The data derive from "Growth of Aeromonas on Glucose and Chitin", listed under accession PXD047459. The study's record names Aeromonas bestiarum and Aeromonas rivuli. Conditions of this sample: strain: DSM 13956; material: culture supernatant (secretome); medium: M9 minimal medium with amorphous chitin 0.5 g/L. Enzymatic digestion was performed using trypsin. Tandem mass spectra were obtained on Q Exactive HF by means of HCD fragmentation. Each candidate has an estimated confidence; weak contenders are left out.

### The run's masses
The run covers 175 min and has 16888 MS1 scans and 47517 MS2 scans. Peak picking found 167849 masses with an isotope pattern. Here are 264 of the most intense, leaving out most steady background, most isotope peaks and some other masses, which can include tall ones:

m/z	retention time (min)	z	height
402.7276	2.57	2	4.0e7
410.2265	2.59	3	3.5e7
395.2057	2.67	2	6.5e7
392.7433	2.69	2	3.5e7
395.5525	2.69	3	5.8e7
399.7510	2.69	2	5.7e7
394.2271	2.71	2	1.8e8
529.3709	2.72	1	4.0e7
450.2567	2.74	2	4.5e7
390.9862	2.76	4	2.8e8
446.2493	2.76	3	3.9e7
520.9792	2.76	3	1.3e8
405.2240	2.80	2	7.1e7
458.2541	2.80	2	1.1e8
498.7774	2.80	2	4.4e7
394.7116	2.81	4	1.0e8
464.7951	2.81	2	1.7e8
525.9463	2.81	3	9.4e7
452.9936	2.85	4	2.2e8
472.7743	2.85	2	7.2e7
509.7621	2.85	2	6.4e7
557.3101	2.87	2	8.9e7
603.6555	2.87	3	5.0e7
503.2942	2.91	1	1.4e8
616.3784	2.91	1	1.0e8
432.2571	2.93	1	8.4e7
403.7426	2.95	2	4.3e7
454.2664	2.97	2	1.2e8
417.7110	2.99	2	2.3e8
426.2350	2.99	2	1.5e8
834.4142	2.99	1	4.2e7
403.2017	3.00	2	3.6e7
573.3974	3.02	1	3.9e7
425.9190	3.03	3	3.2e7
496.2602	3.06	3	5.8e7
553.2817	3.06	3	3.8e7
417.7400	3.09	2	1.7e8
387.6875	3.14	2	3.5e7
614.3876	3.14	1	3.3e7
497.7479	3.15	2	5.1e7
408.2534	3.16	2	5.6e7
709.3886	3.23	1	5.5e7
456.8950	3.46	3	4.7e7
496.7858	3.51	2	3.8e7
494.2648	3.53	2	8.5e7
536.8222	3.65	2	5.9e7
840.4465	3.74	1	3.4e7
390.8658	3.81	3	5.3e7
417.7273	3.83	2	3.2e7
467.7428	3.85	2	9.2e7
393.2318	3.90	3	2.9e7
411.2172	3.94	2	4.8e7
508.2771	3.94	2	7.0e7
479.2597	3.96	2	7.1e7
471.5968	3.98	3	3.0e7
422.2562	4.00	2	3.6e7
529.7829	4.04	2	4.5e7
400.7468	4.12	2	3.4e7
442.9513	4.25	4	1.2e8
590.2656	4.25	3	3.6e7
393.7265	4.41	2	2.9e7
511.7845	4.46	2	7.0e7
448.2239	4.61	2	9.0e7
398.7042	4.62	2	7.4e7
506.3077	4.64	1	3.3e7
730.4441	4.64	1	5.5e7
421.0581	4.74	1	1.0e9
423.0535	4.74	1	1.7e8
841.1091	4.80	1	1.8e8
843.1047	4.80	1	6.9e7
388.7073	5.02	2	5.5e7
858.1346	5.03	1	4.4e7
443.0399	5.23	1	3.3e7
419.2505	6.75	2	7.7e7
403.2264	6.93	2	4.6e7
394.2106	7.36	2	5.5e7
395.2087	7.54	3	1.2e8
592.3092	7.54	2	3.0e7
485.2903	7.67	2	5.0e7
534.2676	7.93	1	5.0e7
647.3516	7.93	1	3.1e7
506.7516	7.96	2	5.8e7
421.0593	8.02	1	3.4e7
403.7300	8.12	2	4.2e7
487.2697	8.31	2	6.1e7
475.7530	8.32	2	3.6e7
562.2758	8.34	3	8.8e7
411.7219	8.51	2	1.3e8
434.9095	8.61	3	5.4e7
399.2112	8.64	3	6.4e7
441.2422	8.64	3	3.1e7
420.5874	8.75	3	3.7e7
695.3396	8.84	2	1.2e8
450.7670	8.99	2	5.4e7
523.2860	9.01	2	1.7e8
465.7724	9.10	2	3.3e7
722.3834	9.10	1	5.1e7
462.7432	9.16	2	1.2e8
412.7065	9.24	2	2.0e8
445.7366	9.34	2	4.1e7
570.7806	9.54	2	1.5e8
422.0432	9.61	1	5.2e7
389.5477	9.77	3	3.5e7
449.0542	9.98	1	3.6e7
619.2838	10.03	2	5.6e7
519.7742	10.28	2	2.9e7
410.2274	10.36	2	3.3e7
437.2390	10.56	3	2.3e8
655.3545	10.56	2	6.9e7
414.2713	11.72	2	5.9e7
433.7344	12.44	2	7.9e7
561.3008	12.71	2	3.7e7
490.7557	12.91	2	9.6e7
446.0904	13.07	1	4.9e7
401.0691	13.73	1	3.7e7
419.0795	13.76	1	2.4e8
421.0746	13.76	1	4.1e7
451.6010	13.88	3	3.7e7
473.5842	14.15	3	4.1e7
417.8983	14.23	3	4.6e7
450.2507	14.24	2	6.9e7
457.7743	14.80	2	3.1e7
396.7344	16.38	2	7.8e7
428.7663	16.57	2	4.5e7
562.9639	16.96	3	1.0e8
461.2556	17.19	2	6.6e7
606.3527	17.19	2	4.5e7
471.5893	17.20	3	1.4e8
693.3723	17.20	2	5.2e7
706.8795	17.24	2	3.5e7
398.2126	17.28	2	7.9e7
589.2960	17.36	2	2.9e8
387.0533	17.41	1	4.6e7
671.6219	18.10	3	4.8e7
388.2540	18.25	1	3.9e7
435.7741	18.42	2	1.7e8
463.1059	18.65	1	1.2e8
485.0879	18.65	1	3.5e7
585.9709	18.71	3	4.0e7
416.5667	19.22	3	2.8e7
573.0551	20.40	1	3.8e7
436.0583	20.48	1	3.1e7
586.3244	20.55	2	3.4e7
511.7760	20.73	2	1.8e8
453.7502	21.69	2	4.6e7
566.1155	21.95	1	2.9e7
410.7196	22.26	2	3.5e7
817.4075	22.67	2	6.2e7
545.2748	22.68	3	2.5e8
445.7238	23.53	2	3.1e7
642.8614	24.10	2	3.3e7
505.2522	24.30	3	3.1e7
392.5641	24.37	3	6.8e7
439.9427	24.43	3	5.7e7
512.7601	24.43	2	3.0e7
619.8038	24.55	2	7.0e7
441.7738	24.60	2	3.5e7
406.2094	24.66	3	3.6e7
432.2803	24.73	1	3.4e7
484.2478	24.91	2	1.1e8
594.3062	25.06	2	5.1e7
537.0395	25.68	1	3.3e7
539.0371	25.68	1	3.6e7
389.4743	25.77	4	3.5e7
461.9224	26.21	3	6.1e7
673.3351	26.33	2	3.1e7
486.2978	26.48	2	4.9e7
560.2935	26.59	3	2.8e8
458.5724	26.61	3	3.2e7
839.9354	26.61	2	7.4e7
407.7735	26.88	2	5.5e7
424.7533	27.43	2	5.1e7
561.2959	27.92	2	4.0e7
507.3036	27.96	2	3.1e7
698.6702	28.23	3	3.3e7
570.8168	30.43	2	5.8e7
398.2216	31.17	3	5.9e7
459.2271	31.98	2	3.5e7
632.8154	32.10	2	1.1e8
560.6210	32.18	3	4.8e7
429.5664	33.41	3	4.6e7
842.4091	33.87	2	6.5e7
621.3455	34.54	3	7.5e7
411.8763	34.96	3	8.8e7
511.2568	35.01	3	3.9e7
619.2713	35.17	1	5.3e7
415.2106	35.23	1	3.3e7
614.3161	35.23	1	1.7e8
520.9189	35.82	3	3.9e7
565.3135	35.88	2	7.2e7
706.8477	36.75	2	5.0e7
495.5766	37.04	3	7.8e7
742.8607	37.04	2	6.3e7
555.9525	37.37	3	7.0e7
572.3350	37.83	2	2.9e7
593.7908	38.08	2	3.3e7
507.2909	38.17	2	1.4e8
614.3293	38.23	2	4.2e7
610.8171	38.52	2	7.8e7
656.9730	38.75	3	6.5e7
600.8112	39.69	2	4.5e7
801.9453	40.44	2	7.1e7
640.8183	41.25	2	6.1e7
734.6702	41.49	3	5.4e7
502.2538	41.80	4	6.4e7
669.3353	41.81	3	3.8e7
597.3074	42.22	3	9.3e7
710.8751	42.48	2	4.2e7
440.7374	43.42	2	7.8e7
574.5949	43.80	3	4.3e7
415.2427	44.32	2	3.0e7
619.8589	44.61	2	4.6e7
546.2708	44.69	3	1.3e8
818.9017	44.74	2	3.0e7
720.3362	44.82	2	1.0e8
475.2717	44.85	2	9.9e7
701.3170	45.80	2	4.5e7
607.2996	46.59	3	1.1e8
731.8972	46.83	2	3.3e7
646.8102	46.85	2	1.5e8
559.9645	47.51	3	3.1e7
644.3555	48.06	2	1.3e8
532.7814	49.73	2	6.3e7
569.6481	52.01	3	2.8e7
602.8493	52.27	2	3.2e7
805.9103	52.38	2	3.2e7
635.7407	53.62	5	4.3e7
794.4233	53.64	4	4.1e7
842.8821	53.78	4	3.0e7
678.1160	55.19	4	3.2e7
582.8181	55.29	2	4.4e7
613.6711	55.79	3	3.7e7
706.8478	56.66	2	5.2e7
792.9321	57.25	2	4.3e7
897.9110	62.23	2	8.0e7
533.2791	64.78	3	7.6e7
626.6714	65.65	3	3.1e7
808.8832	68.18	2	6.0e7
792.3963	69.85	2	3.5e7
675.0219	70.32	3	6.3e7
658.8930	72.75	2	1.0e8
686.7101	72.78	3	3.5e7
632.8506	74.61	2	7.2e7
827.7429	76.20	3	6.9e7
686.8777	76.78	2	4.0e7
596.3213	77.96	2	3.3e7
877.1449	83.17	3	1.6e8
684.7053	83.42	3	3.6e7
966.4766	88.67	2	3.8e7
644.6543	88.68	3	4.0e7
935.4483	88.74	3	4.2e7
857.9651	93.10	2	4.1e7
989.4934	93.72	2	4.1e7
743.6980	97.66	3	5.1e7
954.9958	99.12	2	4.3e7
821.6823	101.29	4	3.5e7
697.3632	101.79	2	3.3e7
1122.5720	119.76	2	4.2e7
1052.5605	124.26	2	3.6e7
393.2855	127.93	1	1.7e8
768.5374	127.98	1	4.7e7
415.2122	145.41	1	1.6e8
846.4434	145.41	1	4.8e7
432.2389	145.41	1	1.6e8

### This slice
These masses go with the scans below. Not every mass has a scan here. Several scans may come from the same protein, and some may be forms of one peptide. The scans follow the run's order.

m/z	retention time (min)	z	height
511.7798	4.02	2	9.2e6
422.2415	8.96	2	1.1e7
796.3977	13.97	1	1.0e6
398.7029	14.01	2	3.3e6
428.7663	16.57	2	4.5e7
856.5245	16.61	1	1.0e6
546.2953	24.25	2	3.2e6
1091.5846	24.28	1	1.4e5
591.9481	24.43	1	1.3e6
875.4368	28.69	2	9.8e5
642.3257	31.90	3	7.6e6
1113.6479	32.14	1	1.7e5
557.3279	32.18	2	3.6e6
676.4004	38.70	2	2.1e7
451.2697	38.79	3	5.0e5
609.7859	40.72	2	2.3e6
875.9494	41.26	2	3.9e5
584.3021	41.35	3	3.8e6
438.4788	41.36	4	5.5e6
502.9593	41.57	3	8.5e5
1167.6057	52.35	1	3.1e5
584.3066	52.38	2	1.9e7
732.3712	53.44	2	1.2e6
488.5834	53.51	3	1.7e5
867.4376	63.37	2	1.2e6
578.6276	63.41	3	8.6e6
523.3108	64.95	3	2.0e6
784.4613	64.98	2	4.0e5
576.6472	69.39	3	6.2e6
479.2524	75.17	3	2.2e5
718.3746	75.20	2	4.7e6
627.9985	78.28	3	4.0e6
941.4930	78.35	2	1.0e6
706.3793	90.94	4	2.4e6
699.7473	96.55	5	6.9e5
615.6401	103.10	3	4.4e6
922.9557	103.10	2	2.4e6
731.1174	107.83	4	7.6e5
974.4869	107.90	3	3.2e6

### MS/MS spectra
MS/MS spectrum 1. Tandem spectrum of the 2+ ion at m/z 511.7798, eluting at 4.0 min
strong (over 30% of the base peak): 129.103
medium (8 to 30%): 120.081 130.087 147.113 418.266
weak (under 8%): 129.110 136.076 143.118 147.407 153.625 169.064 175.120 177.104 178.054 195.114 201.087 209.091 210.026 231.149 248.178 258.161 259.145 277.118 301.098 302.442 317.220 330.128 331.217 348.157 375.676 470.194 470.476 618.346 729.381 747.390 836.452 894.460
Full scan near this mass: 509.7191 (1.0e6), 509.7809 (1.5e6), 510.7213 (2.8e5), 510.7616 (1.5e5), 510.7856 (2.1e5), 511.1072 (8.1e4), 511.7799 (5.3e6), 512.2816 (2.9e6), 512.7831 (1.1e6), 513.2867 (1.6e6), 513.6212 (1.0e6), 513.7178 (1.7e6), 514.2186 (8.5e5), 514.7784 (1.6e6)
Ranking:
1) KFEAETGIK, probability 99%
Peaks accounted for:
| m/z | ion |
|---|---|
| 120.081 | immonium F |
| 129.103 | y1-H2O |
| 130.087 | y1-NH3 |
| 147.113 | y1 |
| 248.178 | a2 |
| 258.161 | b2-H2O |
| 259.145 | b2-NH3 |
| 317.220 | y3 |
| 330.128 | int EAE |
| 348.157 | int FEA |
| 418.266 | y4 |
| 618.346 | y6 |
| 729.381 | y7-H2O |
| 747.390 | y7 |
| 894.460 | y8 |

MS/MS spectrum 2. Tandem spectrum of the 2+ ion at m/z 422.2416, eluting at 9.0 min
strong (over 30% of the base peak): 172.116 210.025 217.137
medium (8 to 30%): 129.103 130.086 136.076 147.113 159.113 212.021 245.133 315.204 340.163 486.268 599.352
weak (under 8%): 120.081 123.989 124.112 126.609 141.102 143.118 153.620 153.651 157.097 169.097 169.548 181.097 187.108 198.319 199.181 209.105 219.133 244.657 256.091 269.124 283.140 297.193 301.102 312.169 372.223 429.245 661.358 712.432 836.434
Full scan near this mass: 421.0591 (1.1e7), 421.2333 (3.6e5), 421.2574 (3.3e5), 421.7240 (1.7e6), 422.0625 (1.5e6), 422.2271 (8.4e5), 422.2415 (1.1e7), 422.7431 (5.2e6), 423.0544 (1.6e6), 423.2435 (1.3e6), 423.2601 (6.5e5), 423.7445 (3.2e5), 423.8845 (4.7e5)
Ranking:
1) MLLGGGPAK, probability 50%
2) MLIGGGPAK, probability 50%
Mass alone cannot separate the I and L versions.
Peaks accounted for (first sequence):
| m/z | ion |
|---|---|
| 129.103 | y1-H2O |
| 130.086 | y1-NH3 |
| 141.102 | int PA-CO |
| 147.113 | y1 |
| 169.097 | int PA |
| 217.137 | a2 |
| 245.133 | b2 |
| 269.124 | int GGGP |
| 283.140 | int GGPA |
| 297.193 | y3-H2O |
| 315.204 | y3 |
| 372.223 | y4 |
| 429.245 | y5 |
| 486.268 | y6 |
| 599.352 | y7 |
| 712.432 | y8 |

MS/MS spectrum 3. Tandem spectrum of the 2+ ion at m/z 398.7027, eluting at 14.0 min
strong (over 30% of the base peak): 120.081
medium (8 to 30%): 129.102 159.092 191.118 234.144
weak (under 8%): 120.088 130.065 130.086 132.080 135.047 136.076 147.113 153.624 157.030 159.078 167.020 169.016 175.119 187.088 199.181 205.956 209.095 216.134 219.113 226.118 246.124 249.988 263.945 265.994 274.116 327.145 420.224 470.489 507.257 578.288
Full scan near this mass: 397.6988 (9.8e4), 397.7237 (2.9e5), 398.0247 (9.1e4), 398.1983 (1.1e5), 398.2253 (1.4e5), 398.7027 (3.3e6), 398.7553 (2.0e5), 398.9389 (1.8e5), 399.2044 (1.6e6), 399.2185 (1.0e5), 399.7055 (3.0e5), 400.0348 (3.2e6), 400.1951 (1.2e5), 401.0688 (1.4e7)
Ranking:
1) AFASWSK, probability 98%
Peaks accounted for:
| m/z | ion |
|---|---|
| 120.081 | immonium F |
| 129.102 | y1-H2O |
| 130.086 | y1-NH3 |
| 147.113 | y1 |
| 159.078 | int AS |
| 159.092 | immonium W |
| 191.118 | a2 |
| 216.134 | y2-H2O |
| 219.113 | b2 |
| 234.144 | y2 |
| 246.124 | int SW-CO |
| 274.116 | int SW |
| 420.224 | y3 |
| 507.257 | y4 |
| 578.288 | y5 |

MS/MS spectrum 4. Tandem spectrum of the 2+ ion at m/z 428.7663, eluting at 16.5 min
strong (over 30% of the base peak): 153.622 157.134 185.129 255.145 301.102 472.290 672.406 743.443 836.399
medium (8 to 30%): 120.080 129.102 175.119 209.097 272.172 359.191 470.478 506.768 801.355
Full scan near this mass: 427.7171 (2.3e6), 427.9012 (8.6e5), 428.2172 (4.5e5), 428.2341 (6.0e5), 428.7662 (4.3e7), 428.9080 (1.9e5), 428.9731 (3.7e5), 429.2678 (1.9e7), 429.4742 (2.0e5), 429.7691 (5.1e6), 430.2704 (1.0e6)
Ranking:
1) LASIVTPR, probability 90%
Peaks accounted for:
| m/z | ion |
|---|---|
| 157.134 | a2 |
| 175.119 | y1 |
| 185.129 | b2 |
| 255.145 | y2-NH3 |
| 272.172 | y2 |
| 472.290 | y4 |
| 672.406 | y6 |
| 743.443 | y7 |

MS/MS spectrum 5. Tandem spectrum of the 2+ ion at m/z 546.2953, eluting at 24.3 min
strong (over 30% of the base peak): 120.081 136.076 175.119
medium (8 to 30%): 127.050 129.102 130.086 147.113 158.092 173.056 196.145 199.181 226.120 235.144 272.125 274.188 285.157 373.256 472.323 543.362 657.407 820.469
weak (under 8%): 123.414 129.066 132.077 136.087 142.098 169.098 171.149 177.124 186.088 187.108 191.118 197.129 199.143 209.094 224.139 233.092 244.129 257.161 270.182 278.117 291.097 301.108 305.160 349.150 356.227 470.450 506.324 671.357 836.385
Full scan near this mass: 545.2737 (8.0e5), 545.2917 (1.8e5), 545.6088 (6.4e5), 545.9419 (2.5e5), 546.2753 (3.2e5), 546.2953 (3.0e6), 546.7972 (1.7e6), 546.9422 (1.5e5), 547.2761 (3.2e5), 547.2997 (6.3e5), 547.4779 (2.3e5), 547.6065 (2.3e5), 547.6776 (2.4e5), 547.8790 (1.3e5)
Ranking:
1) GDVYNAVVVR, probability 99%
Peaks accounted for:
| m/z | ion |
|---|---|
| 136.076 | immonium Y |
| 158.092 | y1-NH3 |
| 171.149 | int VV-CO |
| 173.056 | b2 |
| 175.119 | y1 |
| 186.088 | int NA |
| 199.143 | int VV |
| 244.129 | a3 |
| 257.161 | y2-NH3 |
| 270.182 | int AVV |
| 272.125 | b3 |
| 274.188 | y2 |
| 285.157 | int NAV |
| 349.150 | int YNA |
| 356.227 | y3-NH3 |
| 373.256 | y3 |
| 472.323 | y4 |
| 543.362 | y5 |
| 657.407 | y6 |
| 820.469 | y7 |

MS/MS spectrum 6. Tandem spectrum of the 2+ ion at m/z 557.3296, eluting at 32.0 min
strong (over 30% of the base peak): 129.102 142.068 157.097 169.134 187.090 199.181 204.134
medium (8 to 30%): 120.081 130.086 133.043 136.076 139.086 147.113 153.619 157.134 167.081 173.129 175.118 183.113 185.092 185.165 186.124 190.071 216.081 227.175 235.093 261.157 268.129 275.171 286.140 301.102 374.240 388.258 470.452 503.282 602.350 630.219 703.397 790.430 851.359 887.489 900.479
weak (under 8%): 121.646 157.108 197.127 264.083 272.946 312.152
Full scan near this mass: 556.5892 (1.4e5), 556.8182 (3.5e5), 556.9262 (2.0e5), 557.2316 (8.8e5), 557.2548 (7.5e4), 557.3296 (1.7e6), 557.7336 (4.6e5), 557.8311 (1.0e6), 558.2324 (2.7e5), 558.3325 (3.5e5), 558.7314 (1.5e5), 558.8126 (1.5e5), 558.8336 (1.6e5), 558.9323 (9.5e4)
Ranking:
1) LIPSTVELGGK, probability 99%
Peaks accounted for:
| m/z | ion |
|---|---|
| 129.102 | y1-H2O |
| 130.086 | y1-NH3 |
| 147.113 | y1 |
| 186.124 | y2-H2O |
| 199.181 | a2 |
| 204.134 | y2 |
| 227.175 | b2 |
| 261.157 | y3 |
| 268.129 | int PST-H2O |
| 286.140 | int PST |
| 374.240 | y4 |
| 503.282 | y5 |
| 602.350 | y6 |
| 703.397 | y7 |
| 790.430 | y8 |
| 887.489 | y9 |

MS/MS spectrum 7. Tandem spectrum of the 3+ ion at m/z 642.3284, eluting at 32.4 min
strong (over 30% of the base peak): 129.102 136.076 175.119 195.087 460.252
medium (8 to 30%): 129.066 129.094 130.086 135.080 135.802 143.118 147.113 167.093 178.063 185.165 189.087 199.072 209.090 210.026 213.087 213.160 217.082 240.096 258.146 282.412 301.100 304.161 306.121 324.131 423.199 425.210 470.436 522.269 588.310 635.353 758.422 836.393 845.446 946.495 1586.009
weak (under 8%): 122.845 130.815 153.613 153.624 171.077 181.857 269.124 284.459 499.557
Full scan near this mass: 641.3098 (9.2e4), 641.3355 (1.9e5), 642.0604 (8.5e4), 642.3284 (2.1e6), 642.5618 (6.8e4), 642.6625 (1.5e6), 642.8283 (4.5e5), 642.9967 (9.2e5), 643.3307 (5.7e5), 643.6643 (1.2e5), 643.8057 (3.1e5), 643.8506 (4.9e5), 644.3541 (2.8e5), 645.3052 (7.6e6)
Ranking:
1) GHEVVLSEQTSGLQGVER, probability 99%
Peaks accounted for:
| m/z | ion |
|---|---|
| 167.093 | a2 |
| 171.077 | int TS-H2O |
| 175.119 | y1 |
| 185.165 | int VL-CO |
| 189.087 | int TS |
| 195.087 | b2 |
| 199.072 | int SE-H2O |
| 213.160 | int VL |
| 217.082 | int SE |
| 258.146 | int SGL |
| 304.161 | y2 |
| 306.121 | b3-H2O |
| 324.131 | b3 |
| 423.199 | b4 |
| 460.252 | y4 |
| 522.269 | b5 |
| 588.310 | y5 |
| 635.353 | b6 |
| 758.422 | y7 |
| 845.446 | y8 |
| 946.495 | y9 |

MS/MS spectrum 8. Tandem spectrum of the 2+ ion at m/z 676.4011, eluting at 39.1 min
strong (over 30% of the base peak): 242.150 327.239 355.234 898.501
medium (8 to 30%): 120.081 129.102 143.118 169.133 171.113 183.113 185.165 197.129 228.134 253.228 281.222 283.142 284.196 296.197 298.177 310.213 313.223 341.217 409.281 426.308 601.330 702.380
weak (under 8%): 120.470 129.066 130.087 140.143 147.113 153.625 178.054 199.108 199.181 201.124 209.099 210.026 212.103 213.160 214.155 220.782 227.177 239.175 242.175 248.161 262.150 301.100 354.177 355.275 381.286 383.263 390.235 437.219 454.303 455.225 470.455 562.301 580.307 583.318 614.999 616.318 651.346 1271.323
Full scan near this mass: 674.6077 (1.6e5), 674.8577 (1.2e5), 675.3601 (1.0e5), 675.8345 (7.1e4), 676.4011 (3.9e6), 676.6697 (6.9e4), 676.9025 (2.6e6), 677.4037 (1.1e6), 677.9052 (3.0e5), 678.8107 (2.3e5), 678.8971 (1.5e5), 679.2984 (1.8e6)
Ranking:
1) AGLLVPVTPNAATK, probability 99%
Peaks accounted for:
| m/z | ion |
|---|---|
| 129.066 | b2 |
| 129.102 | y1-H2O |
| 130.087 | y1-NH3 |
| 147.113 | y1 |
| 214.155 | a3 |
| 242.150 | b3 |
| 248.161 | y2 |
| 283.142 | int PNA |
| 284.196 | int GLL |
| 296.197 | int VPV |
| 298.177 | int PVT |
| 310.213 | int LVP |
| 327.239 | a4 |
| 354.177 | int PNAA |
| 355.234 | b4 |
| 383.263 | int GLLV |
| 390.235 | y4 |
| 409.281 | int LVPV |
| 426.308 | a5 |
| 454.303 | b5 |
| 455.225 | int PNAAT |
| 580.307 | int PVTPNA |
| 583.318 | y6-H2O |
| 601.330 | y6 |
| 702.380 | y7 |
| 898.501 | y9 |

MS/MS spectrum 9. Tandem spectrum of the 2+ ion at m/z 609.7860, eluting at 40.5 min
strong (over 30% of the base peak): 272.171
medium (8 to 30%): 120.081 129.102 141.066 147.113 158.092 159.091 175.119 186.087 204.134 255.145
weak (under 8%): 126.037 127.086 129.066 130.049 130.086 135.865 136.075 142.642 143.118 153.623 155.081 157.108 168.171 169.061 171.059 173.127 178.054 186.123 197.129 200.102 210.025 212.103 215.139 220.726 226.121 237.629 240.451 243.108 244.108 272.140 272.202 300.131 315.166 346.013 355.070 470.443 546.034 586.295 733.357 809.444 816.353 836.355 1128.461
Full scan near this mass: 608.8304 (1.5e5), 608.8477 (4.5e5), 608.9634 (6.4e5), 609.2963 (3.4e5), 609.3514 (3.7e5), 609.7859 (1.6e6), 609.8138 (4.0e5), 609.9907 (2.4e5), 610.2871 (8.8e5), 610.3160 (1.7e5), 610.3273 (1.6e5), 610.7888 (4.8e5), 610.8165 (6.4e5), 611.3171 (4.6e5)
Ranking:
1) NAGGWFGAADPR, probability 99%
Peaks accounted for:
| m/z | ion |
|---|---|
| 120.081 | immonium F |
| 129.066 | int AG |
| 157.108 | y1-H2O |
| 158.092 | a2 |
| 159.091 | immonium W |
| 169.061 | b2-NH3 |
| 175.119 | y1 |
| 186.087 | b2 |
| 200.102 | int GAA |
| 243.108 | b3 |
| 244.108 | int GW |
| 255.145 | y2-NH3 |
| 272.171 | y2 |
| 300.131 | b4 |
| 586.295 | y6 |
| 733.357 | y7 |

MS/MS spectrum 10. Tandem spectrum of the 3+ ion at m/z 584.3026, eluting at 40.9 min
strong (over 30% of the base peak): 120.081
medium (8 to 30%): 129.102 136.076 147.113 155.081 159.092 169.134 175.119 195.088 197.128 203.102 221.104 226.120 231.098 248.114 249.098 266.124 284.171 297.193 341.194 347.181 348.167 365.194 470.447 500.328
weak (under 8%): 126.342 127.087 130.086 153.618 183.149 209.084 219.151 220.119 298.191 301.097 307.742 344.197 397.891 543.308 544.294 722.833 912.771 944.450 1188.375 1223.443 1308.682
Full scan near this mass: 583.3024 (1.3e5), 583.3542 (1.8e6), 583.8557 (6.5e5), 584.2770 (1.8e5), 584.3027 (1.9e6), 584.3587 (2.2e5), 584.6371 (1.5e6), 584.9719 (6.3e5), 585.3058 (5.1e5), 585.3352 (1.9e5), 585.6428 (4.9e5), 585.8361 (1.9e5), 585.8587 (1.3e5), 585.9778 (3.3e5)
Ranking:
1) QHVPVFVTEEMIGHK, probability 90%
Peaks accounted for:
| m/z | ion |
|---|---|
| 120.081 | immonium F |
| 129.102 | y1-H2O |
| 130.086 | y1-NH3 |
| 147.113 | y1 |
| 169.134 | int VP-CO |
| 195.088 | int GH |
| 197.128 | int VP |
| 203.102 | int TE-CO |
| 231.098 | int TE |
| 248.114 | b2-H2O |
| 249.098 | b2-NH3 |
| 266.124 | b2 |
| 284.171 | y2 |
| 341.194 | y3 |
| 344.197 | int PVF |
| 347.181 | b3-H2O |
| 348.167 | b3-NH3 |
| 365.194 | b3 |
| 543.308 | b5-H2O |
| 544.294 | b5-NH3 |
| 944.450 | y8 |

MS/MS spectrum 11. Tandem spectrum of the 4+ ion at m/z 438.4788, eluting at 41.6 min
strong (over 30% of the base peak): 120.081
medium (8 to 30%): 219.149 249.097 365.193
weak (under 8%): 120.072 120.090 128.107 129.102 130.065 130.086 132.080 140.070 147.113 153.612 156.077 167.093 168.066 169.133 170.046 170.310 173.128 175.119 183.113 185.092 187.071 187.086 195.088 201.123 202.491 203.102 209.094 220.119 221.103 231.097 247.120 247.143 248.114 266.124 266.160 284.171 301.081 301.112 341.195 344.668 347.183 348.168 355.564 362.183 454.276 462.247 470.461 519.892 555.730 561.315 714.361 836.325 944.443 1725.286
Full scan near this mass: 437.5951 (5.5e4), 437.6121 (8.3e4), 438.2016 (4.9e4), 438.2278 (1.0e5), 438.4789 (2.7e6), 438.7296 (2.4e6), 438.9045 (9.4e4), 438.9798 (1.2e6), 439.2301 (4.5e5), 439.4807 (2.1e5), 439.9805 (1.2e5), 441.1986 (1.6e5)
The same neutral mass as scan 10, at another charge. The peaks in common include scan 10's b2, b3, y1, y2, y3 and y8.
Ranking:
1) QHVPVFVTEEMIGHK, probability 99%
Peaks accounted for:
| m/z | ion |
|---|---|
| 120.081 | immonium F |
| 129.102 | y1-H2O |
| 130.086 | y1-NH3 |
| 147.113 | y1 |
| 167.093 | int GH-CO |
| 173.128 | int VT-CO |
| 183.113 | int VT-H2O |
| 195.088 | int GH |
| 201.123 | int VT |
| 203.102 | int TE-CO |
| 219.149 | int VF-CO |
| 231.097 | int TE |
| 247.143 | int VF |
| 248.114 | b2-H2O |
| 249.097 | b2-NH3 |
| 266.124 | b2 |
| 266.160 | y2-H2O |
| 284.171 | y2 |
| 341.195 | y3 |
| 347.183 | b3-H2O |
| 348.168 | b3-NH3 |
| 365.193 | b3 |
| 454.276 | y4 |
| 462.247 | b4 |
| 561.315 | b5 |
| 714.361 | y6 |
| 944.443 | y8 |

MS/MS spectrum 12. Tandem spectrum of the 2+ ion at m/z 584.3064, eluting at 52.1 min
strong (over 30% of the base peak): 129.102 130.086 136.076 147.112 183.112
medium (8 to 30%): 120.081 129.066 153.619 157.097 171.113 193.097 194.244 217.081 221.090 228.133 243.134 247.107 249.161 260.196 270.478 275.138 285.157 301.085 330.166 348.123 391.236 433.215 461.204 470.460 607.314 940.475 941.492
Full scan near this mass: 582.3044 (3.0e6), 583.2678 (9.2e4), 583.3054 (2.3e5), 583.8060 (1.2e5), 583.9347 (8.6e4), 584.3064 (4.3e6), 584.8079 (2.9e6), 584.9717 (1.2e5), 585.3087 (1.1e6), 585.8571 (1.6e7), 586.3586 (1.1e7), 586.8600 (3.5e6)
Ranking:
1) AGVGYISEMIK, probability 99%
Peaks accounted for:
| m/z | ion |
|---|---|
| 129.066 | b2 |
| 129.102 | y1-H2O |
| 130.086 | y1-NH3 |
| 136.076 | immonium Y |
| 147.112 | y1 |
| 157.097 | int GV |
| 193.097 | int GY-CO |
| 217.081 | int SE |
| 221.090 | int GY |
| 228.133 | b3 |
| 260.196 | y2 |
| 285.157 | b4 |
| 330.166 | int ISE |
| 348.123 | int SEM |
| 391.236 | y3 |
| 461.204 | int ISEM |
| 607.314 | y5 |
| 940.475 | y8 |

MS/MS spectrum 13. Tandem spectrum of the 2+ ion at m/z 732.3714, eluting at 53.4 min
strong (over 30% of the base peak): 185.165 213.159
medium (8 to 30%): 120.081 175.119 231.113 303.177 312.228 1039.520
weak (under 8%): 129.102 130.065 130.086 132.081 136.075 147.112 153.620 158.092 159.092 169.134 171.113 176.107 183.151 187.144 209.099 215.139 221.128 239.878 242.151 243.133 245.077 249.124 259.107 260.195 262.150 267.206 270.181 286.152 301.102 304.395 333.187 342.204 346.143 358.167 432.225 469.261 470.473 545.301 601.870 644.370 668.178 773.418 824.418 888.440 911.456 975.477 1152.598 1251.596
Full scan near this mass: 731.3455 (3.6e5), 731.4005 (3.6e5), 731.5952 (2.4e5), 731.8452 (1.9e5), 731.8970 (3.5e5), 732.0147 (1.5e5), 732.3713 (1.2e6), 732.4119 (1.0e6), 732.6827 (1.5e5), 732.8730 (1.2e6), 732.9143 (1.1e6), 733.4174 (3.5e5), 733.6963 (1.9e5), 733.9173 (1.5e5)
Ranking:
1) VIEFSDEVIEQR, probability 99%
Peaks accounted for:
| m/z | ion |
|---|---|
| 120.081 | immonium F |
| 158.092 | y1-NH3 |
| 175.119 | y1 |
| 185.165 | a2 |
| 213.159 | b2 |
| 215.139 | int IE-CO |
| 243.133 | int IE |
| 245.077 | int DE |
| 286.152 | y2-NH3 |
| 303.177 | y2 |
| 342.204 | b3 |
| 432.225 | y3 |
| 545.301 | y4 |
| 644.370 | y5 |
| 773.418 | y6 |
| 888.440 | y7 |
| 975.477 | y8 |
| 1251.596 | y10 |

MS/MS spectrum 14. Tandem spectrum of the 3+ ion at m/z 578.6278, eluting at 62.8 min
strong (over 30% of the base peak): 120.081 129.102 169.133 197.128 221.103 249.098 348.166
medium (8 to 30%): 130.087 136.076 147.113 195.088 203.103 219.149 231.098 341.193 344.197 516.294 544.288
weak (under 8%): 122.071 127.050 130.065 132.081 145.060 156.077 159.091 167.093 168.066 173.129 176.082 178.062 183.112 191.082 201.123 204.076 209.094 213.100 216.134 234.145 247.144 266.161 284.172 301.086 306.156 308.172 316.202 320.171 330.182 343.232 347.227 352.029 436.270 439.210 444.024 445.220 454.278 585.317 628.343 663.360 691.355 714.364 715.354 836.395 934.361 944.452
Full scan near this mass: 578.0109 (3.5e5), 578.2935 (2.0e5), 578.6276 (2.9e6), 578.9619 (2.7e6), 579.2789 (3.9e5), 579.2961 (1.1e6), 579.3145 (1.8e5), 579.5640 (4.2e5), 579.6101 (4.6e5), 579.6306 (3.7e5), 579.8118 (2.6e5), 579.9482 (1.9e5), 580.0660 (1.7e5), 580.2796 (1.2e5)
Relative to scan 10, the neutral mass is about 17.02 Da lighter. Shared peaks include that scan's y1, y2, y3 and y8. Shifted by that mass: scan 10's b2 to 249.098, b3 to 348.166.
Ranking:
1) [-17.0265]-QHVPVFVTEEMIGHK, probability 99%
Peaks accounted for:
| m/z | ion |
|---|---|
| 120.081 | immonium F |
| 129.102 | y1-H2O |
| 130.087 | y1-NH3 |
| 147.113 | y1 |
| 167.093 | int GH-CO |
| 169.133 | int VP-CO |
| 173.129 | int VT-CO |
| 183.112 | int VT-H2O |
| 195.088 | int GH |
| 197.128 | int VP |
| 201.123 | int VT |
| 203.103 | int TE-CO |
| 219.149 | int VF-CO |
| 221.103 | a2 |
| 231.098 | int TE |
| 247.144 | int VF |
| 249.098 | b2 |
| 266.161 | y2-H2O |
| 284.172 | y2 |
| 308.172 | int IGH |
| 320.171 | a3 |
| 341.193 | y3 |
| 344.197 | int PVF |
| 348.166 | b3 |
| 439.210 | int MIGH |
| 445.220 | b4 |
| 454.278 | y4 |
| 516.294 | a5 |
| 544.288 | b5 |
| 585.317 | y5 |
| 663.360 | a6 |
| 691.355 | b6 |
| 714.364 | y6 |
| 944.452 | y8 |

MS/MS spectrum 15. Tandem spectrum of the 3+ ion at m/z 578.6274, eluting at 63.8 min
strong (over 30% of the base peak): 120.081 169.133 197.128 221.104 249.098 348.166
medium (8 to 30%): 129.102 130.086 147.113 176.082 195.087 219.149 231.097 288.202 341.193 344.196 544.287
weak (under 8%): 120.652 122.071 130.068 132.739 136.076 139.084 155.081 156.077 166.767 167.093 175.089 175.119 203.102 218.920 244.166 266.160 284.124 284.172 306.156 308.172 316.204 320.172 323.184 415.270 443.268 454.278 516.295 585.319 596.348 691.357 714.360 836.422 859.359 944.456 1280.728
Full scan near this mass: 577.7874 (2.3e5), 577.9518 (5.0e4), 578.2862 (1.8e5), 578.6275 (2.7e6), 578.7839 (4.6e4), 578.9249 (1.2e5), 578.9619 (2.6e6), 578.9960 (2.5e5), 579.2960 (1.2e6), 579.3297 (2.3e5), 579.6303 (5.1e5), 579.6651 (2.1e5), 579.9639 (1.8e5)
The same precursor as scan 14. The peaks in common include scan 14's b6, y1, y2, y3, y4, y5, y6 and y8.
Ranking:
1) [-17.0265]-QHVPVFVTEEMIGHK, probability 99%
Peaks accounted for:
| m/z | ion |
|---|---|
| 120.081 | immonium F |
| 129.102 | y1-H2O |
| 130.086 | y1-NH3 |
| 147.113 | y1 |
| 167.093 | int GH-CO |
| 169.133 | int VP-CO |
| 195.087 | int GH |
| 197.128 | int VP |
| 203.102 | int TE-CO |
| 221.104 | a2 |
| 231.097 | int TE |
| 249.098 | b2 |
| 266.160 | y2-H2O |
| 284.172 | y2 |
| 308.172 | int IGH |
| 320.172 | a3 |
| 323.184 | y3-H2O |
| 341.193 | y3 |
| 344.196 | int PVF |
| 348.166 | b3 |
| 443.268 | int VPVF |
| 454.278 | y4 |
| 516.295 | a5 |
| 544.287 | b5 |
| 585.319 | y5 |
| 691.357 | b6 |
| 714.360 | y6 |
| 944.456 | y8 |

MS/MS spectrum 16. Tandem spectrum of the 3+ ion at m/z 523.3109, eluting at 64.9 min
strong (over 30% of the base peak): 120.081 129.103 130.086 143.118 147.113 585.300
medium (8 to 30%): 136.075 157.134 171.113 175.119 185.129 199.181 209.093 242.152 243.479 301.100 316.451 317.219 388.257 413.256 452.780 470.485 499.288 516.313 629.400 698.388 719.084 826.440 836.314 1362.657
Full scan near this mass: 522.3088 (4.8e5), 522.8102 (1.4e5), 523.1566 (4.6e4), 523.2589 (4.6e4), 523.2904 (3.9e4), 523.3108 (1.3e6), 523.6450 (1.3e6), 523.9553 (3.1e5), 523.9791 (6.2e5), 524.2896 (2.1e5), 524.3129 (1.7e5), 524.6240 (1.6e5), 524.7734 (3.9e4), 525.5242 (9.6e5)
Ranking:
1) VREEALAGLLQAGLK, probability 99%
Peaks accounted for:
| m/z | ion |
|---|---|
| 120.081 | b2-NH3++ |
| 129.103 | y1-H2O |
| 130.086 | y1-NH3 |
| 143.118 | int GL-CO |
| 147.113 | y1 |
| 157.134 | int AL-CO |
| 171.113 | int GL |
| 185.129 | int AL |
| 242.152 | int LQ |
| 317.219 | y3 |
| 388.257 | y4 |
| 499.288 | y5-NH3 |
| 516.313 | y5 |
| 585.300 | b5 |
| 629.400 | y6 |
| 698.388 | b6 |
| 826.440 | b8 |

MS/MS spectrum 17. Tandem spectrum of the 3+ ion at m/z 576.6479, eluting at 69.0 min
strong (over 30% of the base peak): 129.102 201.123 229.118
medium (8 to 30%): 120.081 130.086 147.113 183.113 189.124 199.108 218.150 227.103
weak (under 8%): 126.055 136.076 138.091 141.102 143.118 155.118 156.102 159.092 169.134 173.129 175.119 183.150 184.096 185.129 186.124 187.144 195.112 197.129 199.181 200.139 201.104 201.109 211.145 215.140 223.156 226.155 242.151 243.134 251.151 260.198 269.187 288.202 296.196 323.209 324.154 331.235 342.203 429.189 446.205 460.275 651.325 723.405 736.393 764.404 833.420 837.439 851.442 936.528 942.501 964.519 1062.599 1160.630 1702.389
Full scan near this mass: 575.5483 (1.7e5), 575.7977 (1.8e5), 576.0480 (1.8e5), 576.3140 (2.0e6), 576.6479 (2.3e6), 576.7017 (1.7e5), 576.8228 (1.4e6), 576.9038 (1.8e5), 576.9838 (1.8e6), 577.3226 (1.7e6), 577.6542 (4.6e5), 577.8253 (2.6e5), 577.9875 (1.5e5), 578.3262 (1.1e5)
Ranking:
1) DLLPEPPKTFEEIAK selected as M+1, probability 99%
Peaks accounted for:
| m/z | ion |
|---|---|
| 120.081 | immonium F |
| 129.102 | y1-H2O |
| 130.086 | y1-NH3 |
| 147.113 | y1 |
| 183.150 | int LP-CO |
| 185.129 | int IA |
| 195.112 | int PP |
| 199.108 | int PE-CO |
| 200.139 | y2-H2O |
| 201.123 | a2 |
| 211.145 | int LP |
| 215.140 | int EI-CO |
| 218.150 | y2 |
| 226.155 | int PK |
| 227.103 | int PE |
| 229.118 | b2 |
| 243.134 | int EI |
| 323.209 | int PPK |
| 324.154 | int PEP |
| 331.235 | y3 |
| 342.203 | b3 |
| 460.275 | y4 |
| 736.393 | y6 |
| 837.439 | y7 |

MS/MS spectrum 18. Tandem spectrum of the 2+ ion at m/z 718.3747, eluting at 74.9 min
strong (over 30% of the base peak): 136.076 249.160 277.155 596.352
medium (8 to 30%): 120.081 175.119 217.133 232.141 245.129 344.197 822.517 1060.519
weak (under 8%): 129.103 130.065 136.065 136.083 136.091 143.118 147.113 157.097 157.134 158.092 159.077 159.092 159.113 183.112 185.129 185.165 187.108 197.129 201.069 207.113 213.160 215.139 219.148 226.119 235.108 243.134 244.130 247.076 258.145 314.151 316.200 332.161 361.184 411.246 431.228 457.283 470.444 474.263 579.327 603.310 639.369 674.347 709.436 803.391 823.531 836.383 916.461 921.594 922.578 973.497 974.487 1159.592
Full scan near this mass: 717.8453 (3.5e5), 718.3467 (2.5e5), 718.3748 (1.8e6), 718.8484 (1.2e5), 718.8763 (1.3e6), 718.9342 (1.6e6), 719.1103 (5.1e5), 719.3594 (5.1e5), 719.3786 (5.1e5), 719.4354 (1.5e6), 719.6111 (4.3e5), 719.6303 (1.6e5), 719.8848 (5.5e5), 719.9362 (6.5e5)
Ranking:
1) YLVSGLEAELEGR, probability 99%
Peaks accounted for:
| m/z | ion |
|---|---|
| 136.076 | immonium Y |
| 158.092 | y1-NH3 |
| 159.113 | int VS-CO |
| 175.119 | y1 |
| 185.165 | int LV-CO |
| 187.108 | int VS |
| 213.160 | int LV |
| 215.139 | int LE-CO |
| 226.119 | int VSG-H2O |
| 232.141 | y2 |
| 243.134 | int LE |
| 244.130 | int VSG |
| 249.160 | a2 |
| 258.145 | int SGL |
| 277.155 | b2 |
| 361.184 | y3 |
| 474.263 | y4 |
| 603.310 | y5 |
| 674.347 | y6 |
| 803.391 | y7 |
| 973.497 | y9 |
| 1060.519 | y10 |
| 1159.592 | y11 |

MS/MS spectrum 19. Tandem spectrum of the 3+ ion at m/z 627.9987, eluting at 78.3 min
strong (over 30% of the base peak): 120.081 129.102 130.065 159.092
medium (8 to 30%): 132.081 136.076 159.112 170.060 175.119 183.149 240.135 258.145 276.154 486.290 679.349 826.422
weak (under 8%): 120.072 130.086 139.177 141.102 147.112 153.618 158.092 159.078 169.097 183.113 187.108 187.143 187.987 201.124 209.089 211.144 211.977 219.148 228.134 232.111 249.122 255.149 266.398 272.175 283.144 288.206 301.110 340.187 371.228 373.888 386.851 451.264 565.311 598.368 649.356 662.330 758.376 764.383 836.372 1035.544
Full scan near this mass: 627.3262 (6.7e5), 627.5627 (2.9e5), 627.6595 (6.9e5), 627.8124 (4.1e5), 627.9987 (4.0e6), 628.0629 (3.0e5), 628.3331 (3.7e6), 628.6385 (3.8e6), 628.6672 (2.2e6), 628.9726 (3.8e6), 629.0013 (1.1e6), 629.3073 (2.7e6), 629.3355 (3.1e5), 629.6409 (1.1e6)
Ranking:
1) EKLETFLASVDYPIEK, probability 90%
Peaks accounted for:
| m/z | ion |
|---|---|
| 120.081 | immonium F |
| 129.102 | y1-H2O |
| 130.086 | y1-NH3 |
| 136.076 | immonium Y |
| 147.112 | y1 |
| 240.135 | b2-H2O |
| 258.145 | b2 |
| 276.154 | y2 |
| 340.187 | int PIE |
| 371.228 | b3 |
| 486.290 | y4 |
| 649.356 | y5 |
| 764.383 | y6 |

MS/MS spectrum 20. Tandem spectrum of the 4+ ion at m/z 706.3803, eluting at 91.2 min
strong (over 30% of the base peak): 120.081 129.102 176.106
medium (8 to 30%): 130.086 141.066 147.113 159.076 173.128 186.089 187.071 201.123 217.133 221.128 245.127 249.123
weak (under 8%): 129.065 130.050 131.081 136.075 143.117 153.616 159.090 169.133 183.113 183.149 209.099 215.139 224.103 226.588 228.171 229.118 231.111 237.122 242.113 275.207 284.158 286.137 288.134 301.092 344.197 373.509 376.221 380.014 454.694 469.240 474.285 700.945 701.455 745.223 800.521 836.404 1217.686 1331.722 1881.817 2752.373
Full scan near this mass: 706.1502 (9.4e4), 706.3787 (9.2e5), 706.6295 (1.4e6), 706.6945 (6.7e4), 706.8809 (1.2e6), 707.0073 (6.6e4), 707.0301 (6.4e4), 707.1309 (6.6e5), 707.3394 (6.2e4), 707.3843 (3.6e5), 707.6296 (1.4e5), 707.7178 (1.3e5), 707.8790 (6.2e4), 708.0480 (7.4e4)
Ranking:
1) FTGEVSLTGQPFVKDPSMTVAELLKK, probability 60%
Peaks accounted for:
| m/z | ion |
|---|---|
| 120.081 | immonium F |
| 129.102 | y1-H2O |
| 130.086 | y1-NH3 |
| 147.113 | y1 |
| 221.128 | a2 |
| 231.111 | b2-H2O |
| 249.123 | b2 |
| 275.207 | y2 |
| 286.137 | int GEV |
| 288.134 | b3-H2O |
| 344.197 | int PFV |
| 701.455 | y6 |
| 800.521 | y7 |
| 1331.722 | y12 |

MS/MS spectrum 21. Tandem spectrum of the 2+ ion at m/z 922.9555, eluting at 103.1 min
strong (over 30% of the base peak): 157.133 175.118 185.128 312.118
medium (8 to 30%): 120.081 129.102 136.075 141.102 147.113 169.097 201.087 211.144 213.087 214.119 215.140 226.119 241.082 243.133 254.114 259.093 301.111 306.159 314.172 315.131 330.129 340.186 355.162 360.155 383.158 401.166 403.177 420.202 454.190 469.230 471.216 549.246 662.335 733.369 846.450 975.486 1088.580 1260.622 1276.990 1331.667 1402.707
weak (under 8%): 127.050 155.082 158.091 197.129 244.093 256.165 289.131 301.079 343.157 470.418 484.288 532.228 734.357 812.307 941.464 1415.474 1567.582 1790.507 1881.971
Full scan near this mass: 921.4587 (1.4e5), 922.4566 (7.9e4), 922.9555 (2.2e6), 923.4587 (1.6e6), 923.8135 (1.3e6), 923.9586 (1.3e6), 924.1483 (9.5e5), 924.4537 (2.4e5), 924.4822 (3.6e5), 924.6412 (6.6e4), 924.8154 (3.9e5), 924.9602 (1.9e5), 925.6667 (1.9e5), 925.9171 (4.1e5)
Ranking:
1) ALEEAAGDIELAIENMR, probability 99%
Peaks accounted for:
| m/z | ion |
|---|---|
| 157.133 | a2 |
| 158.091 | y1-NH3 |
| 175.118 | y1 |
| 185.128 | b2 |
| 201.087 | int EA |
| 215.140 | int LE-CO |
| 241.082 | int EE-H2O |
| 243.133 | int LE |
| 244.093 | int EN |
| 259.093 | int EE |
| 289.131 | y2-NH3 |
| 306.159 | y2 |
| 312.118 | int EEA-H2O |
| 314.172 | b3 |
| 315.131 | int AAGD |
| 330.129 | int EEA |
| 401.166 | int EEAA |
| 403.177 | y3-NH3 |
| 420.202 | y3 |
| 532.228 | y4-NH3 |
| 549.246 | y4 |
| 662.335 | y5 |
| 733.369 | y6 |
| 846.450 | y7 |
| 975.486 | y8 |
| 1088.580 | y9 |
| 1260.622 | y11 |
| 1331.667 | y12 |
| 1402.707 | y13 |

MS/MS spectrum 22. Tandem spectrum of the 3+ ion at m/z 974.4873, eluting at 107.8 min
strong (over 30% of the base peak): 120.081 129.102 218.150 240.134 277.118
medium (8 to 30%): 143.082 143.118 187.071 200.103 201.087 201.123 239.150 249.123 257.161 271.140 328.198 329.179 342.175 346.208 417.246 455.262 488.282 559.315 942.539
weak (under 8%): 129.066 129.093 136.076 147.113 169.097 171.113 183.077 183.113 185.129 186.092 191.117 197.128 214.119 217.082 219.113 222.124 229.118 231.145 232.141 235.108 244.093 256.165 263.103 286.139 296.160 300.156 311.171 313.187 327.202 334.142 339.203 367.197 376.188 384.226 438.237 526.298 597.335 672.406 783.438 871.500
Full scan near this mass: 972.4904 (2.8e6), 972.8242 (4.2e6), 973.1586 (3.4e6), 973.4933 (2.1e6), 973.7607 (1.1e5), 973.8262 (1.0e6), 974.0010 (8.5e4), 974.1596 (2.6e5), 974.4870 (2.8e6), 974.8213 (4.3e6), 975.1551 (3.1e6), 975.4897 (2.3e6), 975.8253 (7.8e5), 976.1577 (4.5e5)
Ranking:
1) FEVGEGIEKQETDFAAEVAAQIAAAQKA, probability 90%
Peaks accounted for:
| m/z | ion |
|---|---|
| 120.081 | immonium F |
| 143.082 | int AA |
| 143.118 | int GI-CO |
| 171.113 | int GI |
| 183.077 | int AE-H2O |
| 185.129 | int IA |
| 187.071 | int GE |
| 191.117 | int FA-CO |
| 200.103 | int AQ |
| 201.087 | int AE |
| 201.123 | y2-NH3 |
| 214.119 | int AAA |
| 217.082 | int TD |
| 218.150 | y2 |
| 219.113 | int FA |
| 229.118 | int EV |
| 235.108 | int DF-CO |
| 244.093 | int GEG |
| 249.123 | a2 |
| 256.165 | int IAA |
| 257.161 | int KQ |
| 263.103 | int DF |
| 271.140 | int AAQ |
| 277.118 | b2 |
| 286.139 | int EVG |
| 300.156 | int EGI |
| 313.187 | int AQI |
| 327.202 | int IAAA |
| 328.198 | y7-NH3++ |
| 329.179 | y3-NH3 |
| 334.142 | int DFA |
| 342.175 | int AAAQ |
| 346.208 | y3 |
| 376.188 | b3 |
| 384.226 | int AAQI |
| 417.246 | y4 |
| 488.282 | y5 |
| 559.315 | y6 |
| 672.406 | y7 |
| 783.438 | y8-NH3 |
| 871.500 | y9 |
| 942.539 | y10 |

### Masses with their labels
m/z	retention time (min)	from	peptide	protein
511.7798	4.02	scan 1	KFEAETGIK	malE
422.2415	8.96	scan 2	MLLGGGPAK (I or L uncertain)	Aldehyde dehydrogenase (A0ABT7PVX4)
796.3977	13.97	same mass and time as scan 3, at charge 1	AFASWSK	Aldehyde dehydrogenase (A0ABT7PVX4)
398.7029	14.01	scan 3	AFASWSK	Aldehyde dehydrogenase (A0ABT7PVX4)
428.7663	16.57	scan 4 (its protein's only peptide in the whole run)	LASIVTPR	Substrate-binding domain-containing protein (A0AAW7IF84) (rests on one peptide)
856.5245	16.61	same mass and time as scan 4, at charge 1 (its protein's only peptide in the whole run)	LASIVTPR	Substrate-binding domain-containing protein (A0AAW7IF84) (rests on one peptide)
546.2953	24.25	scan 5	GDVYNAVVVR	rplN
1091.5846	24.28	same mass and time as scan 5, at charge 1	GDVYNAVVVR	rplN
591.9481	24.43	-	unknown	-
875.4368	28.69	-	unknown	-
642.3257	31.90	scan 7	GHEVVLSEQTSGLQGVER	ggt
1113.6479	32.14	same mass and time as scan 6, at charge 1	LIPSTVELGGK	Aldehyde dehydrogenase (A0ABT7PVX4)
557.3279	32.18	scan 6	LIPSTVELGGK	Aldehyde dehydrogenase (A0ABT7PVX4)
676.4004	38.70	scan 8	AGLLVPVTPNAATK	malE
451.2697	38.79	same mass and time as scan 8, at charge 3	AGLLVPVTPNAATK	malE
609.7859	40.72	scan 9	NAGGWFGAADPR	ggt
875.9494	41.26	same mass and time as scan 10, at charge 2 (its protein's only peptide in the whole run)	QHVPVFVTEEMIGHK	rpsS (rests on one peptide)
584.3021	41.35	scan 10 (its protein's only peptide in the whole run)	QHVPVFVTEEMIGHK	rpsS (rests on one peptide)
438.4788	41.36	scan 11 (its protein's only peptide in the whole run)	QHVPVFVTEEMIGHK	rpsS (rests on one peptide)
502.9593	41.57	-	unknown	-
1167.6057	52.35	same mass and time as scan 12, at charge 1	AGVGYISEMIK	malE
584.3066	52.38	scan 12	AGVGYISEMIK	malE
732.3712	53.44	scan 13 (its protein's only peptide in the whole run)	VIEFSDEVIEQR	fur (rests on one peptide)
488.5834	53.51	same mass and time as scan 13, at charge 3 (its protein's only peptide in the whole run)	VIEFSDEVIEQR	fur (rests on one peptide)
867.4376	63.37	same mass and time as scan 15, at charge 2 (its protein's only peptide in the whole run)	[-17.0265]-QHVPVFVTEEMIGHK	rpsS (rests on one peptide)
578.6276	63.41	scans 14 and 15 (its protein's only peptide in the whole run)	[-17.0265]-QHVPVFVTEEMIGHK	rpsS (rests on one peptide)
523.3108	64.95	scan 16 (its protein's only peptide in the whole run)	VREEALAGLLQAGLK	Glycerol dehydrogenase (A0AAW7I365) (rests on one peptide)
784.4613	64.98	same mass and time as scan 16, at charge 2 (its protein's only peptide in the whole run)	VREEALAGLLQAGLK	Glycerol dehydrogenase (A0AAW7I365) (rests on one peptide)
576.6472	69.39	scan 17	DLLPEPPKTFEEIAK selected as M+1	malE
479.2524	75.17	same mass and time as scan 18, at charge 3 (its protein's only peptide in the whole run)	YLVSGLEAELEGR	Peptidyl-prolyl cis-trans isomerase (A0AAW7I4R3) (rests on one peptide)
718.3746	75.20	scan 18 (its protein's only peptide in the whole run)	YLVSGLEAELEGR	Peptidyl-prolyl cis-trans isomerase (A0AAW7I4R3) (rests on one peptide)
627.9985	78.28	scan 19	EKLETFLASVDYPIEK	Universal stress protein (A0AAP4JEU5)
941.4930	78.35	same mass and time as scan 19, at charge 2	EKLETFLASVDYPIEK	Universal stress protein (A0AAP4JEU5)
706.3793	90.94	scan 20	FTGEVSLTGQPFVKDPSMTVAELLKK (uncertain)	tsf, if the peptide is right
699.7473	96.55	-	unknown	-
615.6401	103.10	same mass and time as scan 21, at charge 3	ALEEAAGDIELAIENMR	tsf
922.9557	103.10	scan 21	ALEEAAGDIELAIENMR	tsf
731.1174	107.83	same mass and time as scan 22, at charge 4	FEVGEGIEKQETDFAAEVAAQIAAAQKA	tsf
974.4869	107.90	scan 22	FEVGEGIEKQETDFAAEVAAQIAAAQKA	tsf

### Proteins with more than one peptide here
- Scans 1, 8, 12 and 17: 4 peptides of Maltodextrin-binding protein (malE, A0AAW7I471, Aeromonas bestiarum). These scans cover residues 49-57, 96-109, 143-157 and 213-223 of its 393 residues.
- Scans 2, 3 and 6: 3 peptides of Aldehyde dehydrogenase (OB935_04015, A0ABT7PVX4, Aeromonas bestiarum). These scans cover residues 68-74, 256-266 and 366-374 of its 505 residues.
- Scans 7 and 9: 2 peptides of Glutathione hydrolase proenzyme (ggt, A0ABT7PWL2, Aeromonas bestiarum). These scans cover residues 556-585 of its 593 residues.
- Scans 21 and 22: 2 peptides of Elongation factor Ts (tsf, A0AAP4J9F3, Aeromonas bestiarum). These scans cover residues 26-42 and 266-293 of its 293 residues. Scan 20 may belong here too.